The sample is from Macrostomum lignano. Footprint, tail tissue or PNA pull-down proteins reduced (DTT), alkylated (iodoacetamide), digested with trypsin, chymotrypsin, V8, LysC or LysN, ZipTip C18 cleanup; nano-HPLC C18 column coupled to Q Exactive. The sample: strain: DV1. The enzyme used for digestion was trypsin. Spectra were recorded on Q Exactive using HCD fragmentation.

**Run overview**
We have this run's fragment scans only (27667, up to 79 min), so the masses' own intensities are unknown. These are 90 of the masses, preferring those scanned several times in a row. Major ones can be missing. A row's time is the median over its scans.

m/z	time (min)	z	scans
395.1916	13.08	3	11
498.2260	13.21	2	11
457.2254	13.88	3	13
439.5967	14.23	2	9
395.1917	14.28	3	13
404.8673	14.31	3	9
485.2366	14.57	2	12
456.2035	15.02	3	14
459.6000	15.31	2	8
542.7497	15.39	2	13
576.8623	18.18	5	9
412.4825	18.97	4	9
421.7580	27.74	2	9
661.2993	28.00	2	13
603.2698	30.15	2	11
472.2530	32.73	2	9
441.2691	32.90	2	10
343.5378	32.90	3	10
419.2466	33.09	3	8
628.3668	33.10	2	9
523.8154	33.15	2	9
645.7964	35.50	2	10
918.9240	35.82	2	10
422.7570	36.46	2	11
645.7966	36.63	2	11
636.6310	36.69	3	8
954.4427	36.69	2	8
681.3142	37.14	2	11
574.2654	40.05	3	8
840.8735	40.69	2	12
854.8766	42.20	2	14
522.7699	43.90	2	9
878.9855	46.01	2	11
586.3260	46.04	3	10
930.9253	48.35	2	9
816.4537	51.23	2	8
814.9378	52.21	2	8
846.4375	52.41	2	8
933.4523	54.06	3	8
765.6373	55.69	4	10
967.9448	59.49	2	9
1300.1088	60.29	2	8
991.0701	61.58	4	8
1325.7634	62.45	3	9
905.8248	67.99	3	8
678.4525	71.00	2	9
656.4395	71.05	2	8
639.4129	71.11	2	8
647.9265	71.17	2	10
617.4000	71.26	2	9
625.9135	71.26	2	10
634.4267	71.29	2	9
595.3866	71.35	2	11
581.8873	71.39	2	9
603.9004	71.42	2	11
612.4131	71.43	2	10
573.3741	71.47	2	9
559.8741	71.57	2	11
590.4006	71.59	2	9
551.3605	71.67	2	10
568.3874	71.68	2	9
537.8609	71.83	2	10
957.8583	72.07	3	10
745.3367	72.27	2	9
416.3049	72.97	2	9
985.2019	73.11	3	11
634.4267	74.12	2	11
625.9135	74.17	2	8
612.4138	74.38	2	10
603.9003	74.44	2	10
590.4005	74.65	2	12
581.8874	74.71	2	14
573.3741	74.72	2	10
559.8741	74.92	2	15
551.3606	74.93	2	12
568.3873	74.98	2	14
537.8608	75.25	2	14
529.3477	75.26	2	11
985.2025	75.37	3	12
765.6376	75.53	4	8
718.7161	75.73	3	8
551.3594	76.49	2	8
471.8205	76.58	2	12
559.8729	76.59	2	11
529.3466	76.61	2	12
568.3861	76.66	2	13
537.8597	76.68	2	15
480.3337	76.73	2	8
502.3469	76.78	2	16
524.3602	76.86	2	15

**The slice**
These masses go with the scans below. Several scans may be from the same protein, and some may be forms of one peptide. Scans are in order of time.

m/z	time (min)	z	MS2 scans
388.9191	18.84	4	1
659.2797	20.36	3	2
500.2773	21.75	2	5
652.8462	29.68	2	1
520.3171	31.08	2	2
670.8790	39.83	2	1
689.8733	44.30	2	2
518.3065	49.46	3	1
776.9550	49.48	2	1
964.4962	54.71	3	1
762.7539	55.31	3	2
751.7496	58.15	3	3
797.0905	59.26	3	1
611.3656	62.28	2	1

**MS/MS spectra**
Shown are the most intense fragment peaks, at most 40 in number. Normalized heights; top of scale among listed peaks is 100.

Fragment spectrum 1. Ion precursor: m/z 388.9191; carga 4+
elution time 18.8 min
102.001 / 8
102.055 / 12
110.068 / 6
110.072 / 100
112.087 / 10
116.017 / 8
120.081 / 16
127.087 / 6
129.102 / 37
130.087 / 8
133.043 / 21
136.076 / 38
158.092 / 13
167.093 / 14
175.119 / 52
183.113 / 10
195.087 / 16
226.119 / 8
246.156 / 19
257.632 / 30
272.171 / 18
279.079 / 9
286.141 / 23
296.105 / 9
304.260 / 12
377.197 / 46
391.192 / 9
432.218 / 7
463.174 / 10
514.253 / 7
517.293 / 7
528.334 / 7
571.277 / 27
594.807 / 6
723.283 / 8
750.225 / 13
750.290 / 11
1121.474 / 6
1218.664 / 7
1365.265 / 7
Proposed sequence: C(cam)YRC(cam)NEVGHMAR (confidence 90%)
Source protein: CCHC-type domain-containing protein (BOX15_Mlig001782g2, A0A267EE89)
Annotation:
imm(H)	110.072
y1	175.119
y3	377.197
imm(Y)	136.076
y4²⁺	257.632
y5	571.277
y5²⁺	286.141
a1	133.043
y2	246.156
int. GH	195.087
int. GH-CO	167.093
y1-NH3	158.092
imm(E)	102.055
b3-NH3	463.174
imm(R-NH3)	112.087
a2	296.105
y7-H2O²⁺	391.192
y4	514.253

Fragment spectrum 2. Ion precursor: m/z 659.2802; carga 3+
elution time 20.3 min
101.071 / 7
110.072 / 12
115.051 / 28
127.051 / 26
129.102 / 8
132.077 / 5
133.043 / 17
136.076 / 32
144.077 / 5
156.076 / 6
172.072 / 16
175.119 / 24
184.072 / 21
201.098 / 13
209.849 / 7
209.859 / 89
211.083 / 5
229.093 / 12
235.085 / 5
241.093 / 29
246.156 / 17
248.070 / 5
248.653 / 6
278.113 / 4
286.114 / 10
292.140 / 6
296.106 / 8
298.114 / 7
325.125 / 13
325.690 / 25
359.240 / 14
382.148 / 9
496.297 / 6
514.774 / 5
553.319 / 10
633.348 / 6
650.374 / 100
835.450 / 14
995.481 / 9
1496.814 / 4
Proposed sequence: GGGGGGGGSC(cam)YNC(cam)GQPGHLAR (confidence 99%)
Source protein: CCHC-type domain-containing protein (BOX15_Mlig001782g2, A0A267EE89)
Annotation:
y6	650.374
imm(Y)	136.076
b2	115.051
y6²⁺	325.690
y1	175.119
imm(C(cam))	133.043
y2	246.156
b3	172.072
y8	835.450
y3	359.240
a4	201.098
b6-H2O	325.125
b4	229.093
imm(H)	110.072
b5	286.114
y5	553.319
y9	995.481
b7-H2O	382.148
imm(Q)	101.071
y4	496.297
y6-NH3	633.348
int. PGH	292.140
y4²⁺	248.653
int. SC(cam)	248.070
a3	144.077
b4-H2O	211.083
int. YN	278.113

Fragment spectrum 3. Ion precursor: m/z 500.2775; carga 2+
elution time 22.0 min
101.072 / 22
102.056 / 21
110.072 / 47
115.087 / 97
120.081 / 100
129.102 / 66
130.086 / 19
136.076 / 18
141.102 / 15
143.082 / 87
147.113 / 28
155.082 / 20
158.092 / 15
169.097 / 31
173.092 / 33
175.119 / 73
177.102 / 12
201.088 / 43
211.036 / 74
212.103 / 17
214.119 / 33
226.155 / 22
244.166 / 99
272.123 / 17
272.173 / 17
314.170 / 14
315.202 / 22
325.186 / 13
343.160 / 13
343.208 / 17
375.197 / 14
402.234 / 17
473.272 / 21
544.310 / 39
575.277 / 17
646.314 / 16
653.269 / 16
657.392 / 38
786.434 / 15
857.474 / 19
Proposed sequence: AAAELAASAPK (confidence 99%)
Source protein: Thioredoxin domain-containing protein (BOX15_Mlig030911g2, A0A267E9P4)
Annotation:
y2	244.166
a2	115.087
b2	143.082
y1-H2O	129.102
int. AE	201.088
y6	544.310
y7	657.392
int. AE-CO	173.092
b3	214.119
int. AP	169.097
y1	147.113
y3	315.202
y2-H2O	226.155
imm(E)	102.056
y5	473.272
y9	857.474
y1-NH3	130.086
y4	402.234
int. AAE	272.123
int. AP-CO	141.102
y8	786.434
int. AEL	314.170
b4	343.160

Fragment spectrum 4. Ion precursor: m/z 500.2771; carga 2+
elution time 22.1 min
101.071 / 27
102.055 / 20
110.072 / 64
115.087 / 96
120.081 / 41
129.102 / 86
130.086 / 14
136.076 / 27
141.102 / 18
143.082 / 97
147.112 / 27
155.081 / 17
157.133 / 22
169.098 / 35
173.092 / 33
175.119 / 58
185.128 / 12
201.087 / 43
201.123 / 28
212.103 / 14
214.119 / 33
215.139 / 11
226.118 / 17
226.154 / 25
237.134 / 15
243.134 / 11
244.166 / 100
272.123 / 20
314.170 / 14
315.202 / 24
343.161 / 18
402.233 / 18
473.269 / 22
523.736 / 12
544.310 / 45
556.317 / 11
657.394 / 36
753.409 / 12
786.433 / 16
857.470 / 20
The same precursor as scan 3 and at about the same time. Recurring here: scan 3's y2, y3, y4, y5, y6, y7, y8 and y9.
Proposed sequence: AAAELAASAPK (confidence 99%)
Source protein: Thioredoxin domain-containing protein (BOX15_Mlig030911g2, A0A267E9P4)
Annotation:
y2	244.166
b2	143.082
a2	115.087
y1-H2O	129.102
y6	544.310
int. AE	201.087
y7	657.394
int. AP	169.098
int. AE-CO	173.092
b3	214.119
y1	147.112
y2-H2O	226.154
y3	315.202
y5	473.269
int. LA-CO	157.133
imm(E)	102.055
int. AAE	272.123
y9	857.470
y4	402.233
b4	343.161
int. AP-CO	141.102
y8	786.433
int. AEL	314.170
y1-NH3	130.086
int. LA	185.128
int. EL	243.134
int. EL-CO	215.139

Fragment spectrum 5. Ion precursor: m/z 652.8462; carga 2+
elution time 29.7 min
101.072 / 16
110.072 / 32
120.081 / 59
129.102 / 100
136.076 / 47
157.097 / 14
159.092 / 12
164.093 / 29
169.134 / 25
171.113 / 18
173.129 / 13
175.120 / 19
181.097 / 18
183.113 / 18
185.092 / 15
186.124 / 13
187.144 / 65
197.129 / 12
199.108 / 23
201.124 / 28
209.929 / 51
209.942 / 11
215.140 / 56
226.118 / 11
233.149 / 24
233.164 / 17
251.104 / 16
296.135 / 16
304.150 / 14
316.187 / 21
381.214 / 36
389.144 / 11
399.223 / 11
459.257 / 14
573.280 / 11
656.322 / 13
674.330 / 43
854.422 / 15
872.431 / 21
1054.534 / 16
Proposed sequence: KMGANATPTVTLT (confidence 90%)
Source protein: Uncharacterized protein (BOX15_Mlig028927g1, A0A267FP66)
Annotation:
y2-H2O	215.140
b7	674.330
y2	233.149
y3-H2O	316.187
b9	872.431
b11-H2O	1054.534
b9-H2O	854.422
b7-H2O	656.322
int. TPTV	399.223
b6	573.280

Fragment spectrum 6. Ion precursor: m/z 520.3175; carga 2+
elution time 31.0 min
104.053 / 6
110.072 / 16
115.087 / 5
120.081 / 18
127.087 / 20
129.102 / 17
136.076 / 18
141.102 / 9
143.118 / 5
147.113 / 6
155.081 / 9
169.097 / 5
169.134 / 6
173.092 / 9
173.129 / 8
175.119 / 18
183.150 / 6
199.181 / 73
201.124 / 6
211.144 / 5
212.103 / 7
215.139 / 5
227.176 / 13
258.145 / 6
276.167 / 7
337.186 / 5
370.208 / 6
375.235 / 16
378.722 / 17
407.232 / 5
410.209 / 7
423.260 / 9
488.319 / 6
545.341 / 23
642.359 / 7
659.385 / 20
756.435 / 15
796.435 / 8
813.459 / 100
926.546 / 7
Proposed sequence: IIGPNGLVTR (confidence 99%)
Source protein: 4-hydroxy-2-oxoglutarate aldolase, mitochondrial (BOX15_Mlig014805g1, A0A267GGP7)
Annotation:
y8	813.459
a2	199.181
y5	545.341
int. GP-CO	127.087
y6	659.385
y1	175.119
y7²⁺	378.722
y3	375.235
y7	756.435
b2	227.176
int. GP	155.081
y8-NH3	796.435
int. VT-CO	173.129
int. PN	212.103
y6-NH3	642.359
y9	926.546
y2	276.167
y7-NH3²⁺	370.208
y4	488.319
int. VT	201.124
y8²⁺	407.232

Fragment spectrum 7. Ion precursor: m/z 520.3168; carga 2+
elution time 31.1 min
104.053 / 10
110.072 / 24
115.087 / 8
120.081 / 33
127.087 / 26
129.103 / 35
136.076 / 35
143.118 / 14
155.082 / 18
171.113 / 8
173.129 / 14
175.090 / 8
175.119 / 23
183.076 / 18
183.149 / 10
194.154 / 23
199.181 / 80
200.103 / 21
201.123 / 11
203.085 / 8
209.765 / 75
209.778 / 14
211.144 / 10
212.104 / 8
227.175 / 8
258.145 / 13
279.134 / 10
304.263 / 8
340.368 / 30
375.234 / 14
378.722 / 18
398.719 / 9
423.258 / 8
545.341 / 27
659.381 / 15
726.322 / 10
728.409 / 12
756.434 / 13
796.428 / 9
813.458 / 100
Same precursor as scan 6 and at about the same time. Shared peaks include that scan's b2, y1, y3, y5, y6, y7, y7²⁺ and y8.
Proposed sequence: IIGPNGLVTR (confidence 99%)
Source protein: 4-hydroxy-2-oxoglutarate aldolase, mitochondrial (BOX15_Mlig014805g1, A0A267GGP7)
Annotation:
y8	813.458
a2	199.181
y5	545.341
y1	175.119
y7²⁺	378.722
y6	659.381
y3	375.234
y7	756.434
y8-NH3²⁺	398.719
y8-NH3	796.428
b2	227.175

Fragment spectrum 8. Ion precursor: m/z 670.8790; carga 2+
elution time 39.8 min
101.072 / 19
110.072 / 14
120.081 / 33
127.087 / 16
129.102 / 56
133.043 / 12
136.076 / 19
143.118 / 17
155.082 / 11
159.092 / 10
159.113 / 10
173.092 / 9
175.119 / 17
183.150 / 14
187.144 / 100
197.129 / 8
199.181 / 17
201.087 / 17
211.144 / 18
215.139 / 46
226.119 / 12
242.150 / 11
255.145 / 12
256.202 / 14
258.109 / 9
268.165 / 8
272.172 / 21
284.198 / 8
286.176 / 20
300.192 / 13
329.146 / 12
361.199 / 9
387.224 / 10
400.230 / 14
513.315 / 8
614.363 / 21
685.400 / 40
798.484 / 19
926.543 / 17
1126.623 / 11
Proposed sequence: TLAEQLATIQPR (confidence 99%)
Source protein: Microtubule-associated protein futsch (BOX15_Mlig021006g1, A0A267FU02)
Annotation:
a2	187.144
b2	215.139
y6	685.400
y5	614.363
y2	272.172
b3	286.176
imm(Q)	101.072
y7	798.484
y1	175.119
y8	926.543
int. AE	201.087
y3	400.230
int. QP	226.119
y2-NH3	255.145
int. AEQ	329.146
y10	1126.623
int. QL	242.150
int. AT-H2O	155.082
int. AT	173.092
int. EQ	258.109
y4	513.315
b2-H2O	197.129
b3-H2O	268.165

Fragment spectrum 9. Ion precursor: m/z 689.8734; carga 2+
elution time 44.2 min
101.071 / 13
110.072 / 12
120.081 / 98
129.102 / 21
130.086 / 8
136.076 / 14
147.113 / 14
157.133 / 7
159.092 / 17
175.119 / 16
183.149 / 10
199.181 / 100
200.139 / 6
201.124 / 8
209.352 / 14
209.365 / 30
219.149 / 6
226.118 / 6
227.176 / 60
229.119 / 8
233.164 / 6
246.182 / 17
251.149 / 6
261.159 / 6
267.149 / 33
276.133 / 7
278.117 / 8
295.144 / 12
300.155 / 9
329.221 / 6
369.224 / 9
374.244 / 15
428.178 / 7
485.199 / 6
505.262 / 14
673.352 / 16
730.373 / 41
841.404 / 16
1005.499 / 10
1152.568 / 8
Proposed sequence: LIFFQGPAGSDVK (confidence 99%)
Source protein: Uncharacterized protein (BOX15_Mlig028927g1, A0A267FP66)
Annotation:
a2	199.181
imm(F)	120.081
b2	227.176
y8	730.373
int. FF-CO	267.149
y1-H2O	129.102
y2	246.182
y7	673.352
y9-NH3	841.404
b3	374.244
y1	147.113
y5	505.262
imm(Q)	101.071
int. FF	295.144
y10	1005.499
y1-NH3	130.086
y11	1152.568
int. PAGSD	428.178
int. FQ	276.133
int. IF-CO	233.164
int. GPA	226.118
int. IF	261.159

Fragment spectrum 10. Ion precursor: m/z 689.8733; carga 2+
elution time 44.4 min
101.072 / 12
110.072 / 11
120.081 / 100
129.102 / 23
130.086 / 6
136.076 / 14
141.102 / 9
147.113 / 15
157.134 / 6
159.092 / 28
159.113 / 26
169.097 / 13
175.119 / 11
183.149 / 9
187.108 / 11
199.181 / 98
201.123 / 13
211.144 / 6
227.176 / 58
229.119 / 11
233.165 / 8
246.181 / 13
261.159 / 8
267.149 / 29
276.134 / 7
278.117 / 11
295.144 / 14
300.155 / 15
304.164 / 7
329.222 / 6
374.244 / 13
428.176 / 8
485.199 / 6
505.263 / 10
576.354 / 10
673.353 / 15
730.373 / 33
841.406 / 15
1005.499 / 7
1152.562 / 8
The same precursor as scan 9 and at about the same time. Shared peaks include that scan's b3, y1, y2, y5, y7, y8, y10 and y11.
Proposed sequence: LIFFQGPAGSDVK (confidence 99%)
Source protein: Uncharacterized protein (BOX15_Mlig028927g1, A0A267FP66)
Annotation:
imm(F)	120.081
a2	199.181
b2	227.176
y8	730.373
int. FF-CO	267.149
y1-H2O	129.102
y7	673.353
y9-NH3	841.406
y1	147.113
int. FF	295.144
y2	246.181
int. PA	169.097
b3	374.244
imm(Q)	101.072
y5	505.263
int. PA-CO	141.102
int. IF-CO	233.165
int. IF	261.159
int. PAGSD	428.176
y11	1152.562
int. FQ	276.134
y10	1005.499
y1-NH3	130.086

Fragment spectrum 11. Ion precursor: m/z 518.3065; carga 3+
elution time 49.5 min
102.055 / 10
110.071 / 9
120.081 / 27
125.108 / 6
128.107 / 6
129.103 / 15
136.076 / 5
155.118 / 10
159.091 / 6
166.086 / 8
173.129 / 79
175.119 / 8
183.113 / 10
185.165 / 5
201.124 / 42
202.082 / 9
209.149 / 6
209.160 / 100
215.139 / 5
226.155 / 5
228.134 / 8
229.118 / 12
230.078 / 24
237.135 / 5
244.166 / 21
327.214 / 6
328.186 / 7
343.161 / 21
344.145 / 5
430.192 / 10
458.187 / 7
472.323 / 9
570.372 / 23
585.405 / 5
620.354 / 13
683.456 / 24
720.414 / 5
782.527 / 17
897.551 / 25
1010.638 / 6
Proposed sequence: LSINDIDVLGRLPK (confidence 99%)
Source protein: WD repeat-containing protein 79 (A0A1I8G0R2)
Annotation:
a2	173.129
b2	201.124
y8	897.551
y6	683.456
int. ND	230.078
y5	570.372
int. IND	343.161
y2	244.166
y7	782.527
y1-H2O	129.103
y11²⁺	620.354
int. DI	229.118
int. SIND	430.192
b2-H2O	183.113
int. ND-CO	202.082
int. IN	228.134
int. NDID	458.187
int. IDV	328.186
y9	1010.638
int. LGR	327.214
y13²⁺	720.414
y2-H2O	226.155
int. DID	344.145

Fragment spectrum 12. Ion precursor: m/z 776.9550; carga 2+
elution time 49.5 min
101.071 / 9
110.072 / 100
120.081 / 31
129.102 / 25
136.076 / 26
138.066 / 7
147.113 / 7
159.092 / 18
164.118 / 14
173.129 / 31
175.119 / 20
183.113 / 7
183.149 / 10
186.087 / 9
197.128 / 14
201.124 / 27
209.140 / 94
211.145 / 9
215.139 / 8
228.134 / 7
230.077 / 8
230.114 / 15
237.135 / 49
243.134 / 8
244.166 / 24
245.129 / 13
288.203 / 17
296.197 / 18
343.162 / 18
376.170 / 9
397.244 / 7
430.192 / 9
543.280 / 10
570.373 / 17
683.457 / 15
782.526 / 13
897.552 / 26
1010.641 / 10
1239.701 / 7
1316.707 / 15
Same neutral mass as scan 11, at another charge and at about the same time. Shared peaks include scan 11's b2, y2, y5, y6, y7, y8 and y9.
Proposed sequence: LSINDIDVLGRLPK (confidence 99%)
Source protein: WD repeat-containing protein 79 (A0A1I8G0R2)
Annotation:
a2	173.129
b2	201.124
y8	897.552
y1-H2O	129.102
y2	244.166
b3-H2O	296.197
int. IND	343.162
y5	570.373
y6	683.457
y7	782.526
y9	1010.641
b5	543.280
int. SIND	430.192
b2-H2O	183.113
y1	147.113
y11	1239.701

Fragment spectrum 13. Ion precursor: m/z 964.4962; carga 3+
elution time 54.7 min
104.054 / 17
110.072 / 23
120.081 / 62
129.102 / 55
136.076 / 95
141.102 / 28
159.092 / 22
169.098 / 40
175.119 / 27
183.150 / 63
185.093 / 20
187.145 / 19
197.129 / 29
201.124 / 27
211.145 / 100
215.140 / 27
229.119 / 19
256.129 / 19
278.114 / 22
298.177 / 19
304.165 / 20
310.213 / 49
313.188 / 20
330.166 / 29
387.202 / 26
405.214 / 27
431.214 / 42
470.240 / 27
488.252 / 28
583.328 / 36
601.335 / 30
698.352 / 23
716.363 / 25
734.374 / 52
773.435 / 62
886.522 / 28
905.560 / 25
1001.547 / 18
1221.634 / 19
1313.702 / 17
Proposed sequence: QSPRPIILYN(deam)MPASTGYDLPVSLMAR (confidence 40%); QSPRPIILYNMPASTGYDLPVSLMAR isolated at M+1 (confidence 20%); anything else (confidence 40%)
Source protein: 4-hydroxy-2-oxoglutarate aldolase, mitochondrial (BOX15_Mlig014805g1, A0A267GGP7), if the peptide is right
Annotation for the first candidate:
imm(Y)	136.076
y7	773.435
int. LPV	310.213
b10-H2O²⁺	583.328
y8	886.522
y1	175.119
b8	905.560
int. PAS	256.129
y11	1221.634
y9	1001.547
imm(M)	104.054

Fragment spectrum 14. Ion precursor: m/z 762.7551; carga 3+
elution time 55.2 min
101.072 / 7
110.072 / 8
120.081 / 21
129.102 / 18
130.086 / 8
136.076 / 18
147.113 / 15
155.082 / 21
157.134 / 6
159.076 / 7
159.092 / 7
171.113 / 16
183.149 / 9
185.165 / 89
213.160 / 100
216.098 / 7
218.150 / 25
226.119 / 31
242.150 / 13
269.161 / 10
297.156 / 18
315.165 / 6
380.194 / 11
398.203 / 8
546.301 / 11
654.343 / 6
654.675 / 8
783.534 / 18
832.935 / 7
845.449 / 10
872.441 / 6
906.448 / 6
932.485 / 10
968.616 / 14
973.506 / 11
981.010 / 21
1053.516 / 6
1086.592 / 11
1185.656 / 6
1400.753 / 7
Proposed sequence: VLLPGAATYSQVLQALDRGDAK (confidence 99%)
Source protein: Microtubule-associated protein futsch (BOX15_Mlig021006g1, A0A267FU02)
Annotation:
b2	213.160
a2	185.165
int. PGA	226.119
y2	218.150
int. PG	155.082
y19²⁺	981.010
int. PGAA	297.156
imm(Y)	136.076
y1-H2O	129.102
y1	147.113
int. LQ	242.150
y9	973.506
y10	1086.592
y5	546.301
y8	845.449
y18²⁺	932.485
y19³⁺ isotope	654.675
y1-NH3	130.086
int. PGAAT	398.203
imm(Q)	101.072
y15²⁺	832.935
int. SQ	216.098
y13	1400.753
y19³⁺	654.343
y11	1185.656
y3-H2O	315.165

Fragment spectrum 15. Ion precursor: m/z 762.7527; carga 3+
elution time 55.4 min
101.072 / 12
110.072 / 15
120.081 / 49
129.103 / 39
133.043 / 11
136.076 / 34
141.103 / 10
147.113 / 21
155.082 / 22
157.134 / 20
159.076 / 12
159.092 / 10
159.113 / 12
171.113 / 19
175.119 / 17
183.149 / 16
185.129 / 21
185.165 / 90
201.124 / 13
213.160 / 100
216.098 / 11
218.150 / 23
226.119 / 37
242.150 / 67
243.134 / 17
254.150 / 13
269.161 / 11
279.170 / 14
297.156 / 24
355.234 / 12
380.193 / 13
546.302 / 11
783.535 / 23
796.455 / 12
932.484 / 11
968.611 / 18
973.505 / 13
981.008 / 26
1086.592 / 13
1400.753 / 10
Same precursor as scan 14 and at about the same time. Recurring here: scan 14's y1, y2, y5, y9, y10, y13, y18²⁺ and y19²⁺.
Proposed sequence: VLLPGAATYSQVLQALDRGDAK (confidence 90%)
Source protein: Microtubule-associated protein futsch (BOX15_Mlig021006g1, A0A267FU02)
Annotation:
b2	213.160
a2	185.165
y1-H2O	129.103
int. PGA	226.119
imm(Y)	136.076
y19²⁺	981.008
int. PGAA	297.156
y2	218.150
y1	147.113
y2-NH3	201.124
y9	973.505
y10	1086.592
imm(Q)	101.072
y5	546.302
y18²⁺	932.484
y13	1400.753

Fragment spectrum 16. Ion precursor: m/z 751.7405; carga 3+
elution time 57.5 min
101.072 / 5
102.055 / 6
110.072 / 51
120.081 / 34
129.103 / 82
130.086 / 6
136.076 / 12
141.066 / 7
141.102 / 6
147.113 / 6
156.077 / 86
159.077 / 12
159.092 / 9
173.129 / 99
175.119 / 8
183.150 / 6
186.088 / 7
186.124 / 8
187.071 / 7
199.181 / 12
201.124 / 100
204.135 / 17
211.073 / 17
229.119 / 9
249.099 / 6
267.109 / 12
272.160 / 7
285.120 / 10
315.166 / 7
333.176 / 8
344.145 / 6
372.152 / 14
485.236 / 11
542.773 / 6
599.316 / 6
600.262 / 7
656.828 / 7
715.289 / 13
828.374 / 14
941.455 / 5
Proposed sequence: SLASSEAQVAHLNSLLSLVEGK (confidence 60%); anything else (confidence 40%)
Source protein: Uncharacterized protein (BOX15_Mlig017138g1, A0A267E903), if the peptide is right
Annotation:
b2	201.124
a2	173.129
y1-H2O	129.103
imm(H)	110.072
y2	204.135
int. AS	159.077
y3	333.176
y2-H2O	186.124
b3	272.160
int. EG	187.071
y3-H2O	315.166
int. AS-H2O	141.066
y1-NH3	130.086
y1	147.113
imm(E)	102.055
imm(Q)	101.072
Probably mixed in: DIKDGVREDVGQLLDDLSEH, charge 3, m/z 751.70; its peaks: y1 156.077, b2 229.119, y2 285.120, y3 372.152, y4 485.236, y5 600.262, y6 715.289, y7 828.374, y8 941.455

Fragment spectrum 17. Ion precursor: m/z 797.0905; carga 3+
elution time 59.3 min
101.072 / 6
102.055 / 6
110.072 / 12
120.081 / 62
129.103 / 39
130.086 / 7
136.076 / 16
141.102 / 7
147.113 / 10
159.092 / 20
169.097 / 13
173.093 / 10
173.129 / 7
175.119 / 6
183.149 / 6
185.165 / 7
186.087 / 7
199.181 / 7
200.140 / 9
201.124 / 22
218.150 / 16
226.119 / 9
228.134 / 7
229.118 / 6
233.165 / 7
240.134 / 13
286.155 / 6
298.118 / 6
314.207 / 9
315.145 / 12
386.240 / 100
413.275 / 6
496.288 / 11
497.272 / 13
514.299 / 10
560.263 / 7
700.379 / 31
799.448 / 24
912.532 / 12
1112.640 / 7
Proposed sequence: SKDSAANAANSFISLLVWQPAAK (confidence 90%)
Source protein: Microtubule-associated protein futsch (BOX15_Mlig021006g1, A0A267FU02)
Annotation:
y4	386.240
imm(F)	120.081
y1-H2O	129.103
y6	700.379
y7	799.448
y2-NH3	201.124
imm(W)	159.092
y2	218.150
y5-NH3	497.272
int. PAA	240.134
int. PA	169.097
int. WQ	315.145
y8	912.532
y5	514.299
y1	147.113
y2-H2O	200.140
int. QP	226.119
int. ISL	314.207
b6	560.263
y1-NH3	130.086
int. AN	186.087
y10	1112.640
int. PA-CO	141.102
imm(Q)	101.072
int. SLLV	413.275
int. VW	286.155

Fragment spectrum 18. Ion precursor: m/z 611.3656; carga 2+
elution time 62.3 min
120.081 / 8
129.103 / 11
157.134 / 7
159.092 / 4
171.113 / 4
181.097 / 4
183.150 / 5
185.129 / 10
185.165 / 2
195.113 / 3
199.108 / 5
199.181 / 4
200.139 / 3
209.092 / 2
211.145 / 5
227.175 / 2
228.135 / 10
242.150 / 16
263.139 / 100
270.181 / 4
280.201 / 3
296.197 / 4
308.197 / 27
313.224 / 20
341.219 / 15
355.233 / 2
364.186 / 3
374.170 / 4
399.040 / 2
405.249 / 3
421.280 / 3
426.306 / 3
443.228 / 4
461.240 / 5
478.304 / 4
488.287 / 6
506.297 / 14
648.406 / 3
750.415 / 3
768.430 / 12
Proposed sequence: LAGVLPPIPTPF (confidence 99%)
Source protein: 4-hydroxy-2-oxoglutarate aldolase, mitochondrial (BOX15_Mlig014805g1, A0A267GGP7)
Annotation:
y2	263.139
int. LPP	308.197
a4	313.224
b3	242.150
b4	341.219
int. PPIPT	506.297
y7	768.430
b2	185.129
int. AGV	228.135
imm(F)	120.081
a2	157.134
int. LP	211.145
y4	461.240
int. LP-CO	183.150
int. PT	199.108
int. PT-CO	171.113
int. PT-H2O	181.097
y4-H2O	443.228
int. GVL	270.181
b7	648.406
int. PP	195.113
int. LPPI	421.280
y3	364.186
int. PPIP	405.249
y7-H2O	750.415

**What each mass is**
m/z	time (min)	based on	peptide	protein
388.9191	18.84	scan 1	C(cam)YRC(cam)NEVGHMAR	CCHC-type domain-containing protein (A0A267EE89)
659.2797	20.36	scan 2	GGGGGGGGSC(cam)YNC(cam)GQPGHLAR	CCHC-type domain-containing protein (A0A267EE89)
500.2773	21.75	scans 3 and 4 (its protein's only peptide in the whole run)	AAAELAASAPK	Thioredoxin domain-containing protein (A0A267E9P4) (rests on one peptide)
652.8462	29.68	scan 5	KMGANATPTVTLT	Uncharacterized protein (A0A267FP66)
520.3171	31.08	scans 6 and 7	IIGPNGLVTR	4-hydroxy-2-oxoglutarate aldolase, mitochondrial (A0A267GGP7)
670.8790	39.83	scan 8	TLAEQLATIQPR	Microtubule-associated protein futsch (A0A267FU02)
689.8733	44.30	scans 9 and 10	LIFFQGPAGSDVK	Uncharacterized protein (A0A267FP66)
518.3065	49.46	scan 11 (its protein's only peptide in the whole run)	LSINDIDVLGRLPK	WD repeat-containing protein 79 (A0A1I8G0R2) (rests on one peptide)
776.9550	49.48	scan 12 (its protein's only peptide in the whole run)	LSINDIDVLGRLPK	WD repeat-containing protein 79 (A0A1I8G0R2) (rests on one peptide)
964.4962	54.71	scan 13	QSPRPIILYN(deam)MPASTGYDLPVSLMAR (only a guess)	4-hydroxy-2-oxoglutarate aldolase, mitochondrial (A0A267GGP7), if the peptide is right
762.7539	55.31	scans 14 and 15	VLLPGAATYSQVLQALDRGDAK	Microtubule-associated protein futsch (A0A267FU02)
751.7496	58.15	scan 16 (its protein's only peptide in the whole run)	SLASSEAQVAHLNSLLSLVEGK (uncertain)	Uncharacterized protein (A0A267E903), if the peptide is right (rests on one peptide)
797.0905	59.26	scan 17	SKDSAANAANSFISLLVWQPAAK	Microtubule-associated protein futsch (A0A267FU02)
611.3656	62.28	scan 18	LAGVLPPIPTPF	4-hydroxy-2-oxoglutarate aldolase, mitochondrial (A0A267GGP7)

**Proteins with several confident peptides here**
- Scans 1 and 2: 2 peptides of CCHC-type domain-containing protein (BOX15_Mlig001782g2, A0A267EE89). These scans cover residues 47-67 and 134-145 of its 172 residues.
- Scans 5, 9 and 10: 2 peptides of Uncharacterized protein (BOX15_Mlig028927g1, A0A267FP66). These scans cover residues 34-46 and 97-109 of its 144 residues.
- Scans 6, 7 and 18: 2 peptides of 4-hydroxy-2-oxoglutarate aldolase, mitochondrial (BOX15_Mlig014805g1, A0A267GGP7). These scans cover residues 27-38 and 263-272 of its 322 residues. Scan 13 may belong here too.
- Scans 8, 14, 15 and 17: 3 peptides of Microtubule-associated protein futsch (BOX15_Mlig021006g1, A0A267FU02). These scans cover residues 89-100, 359-381 and 392-413 of its 1496 residues.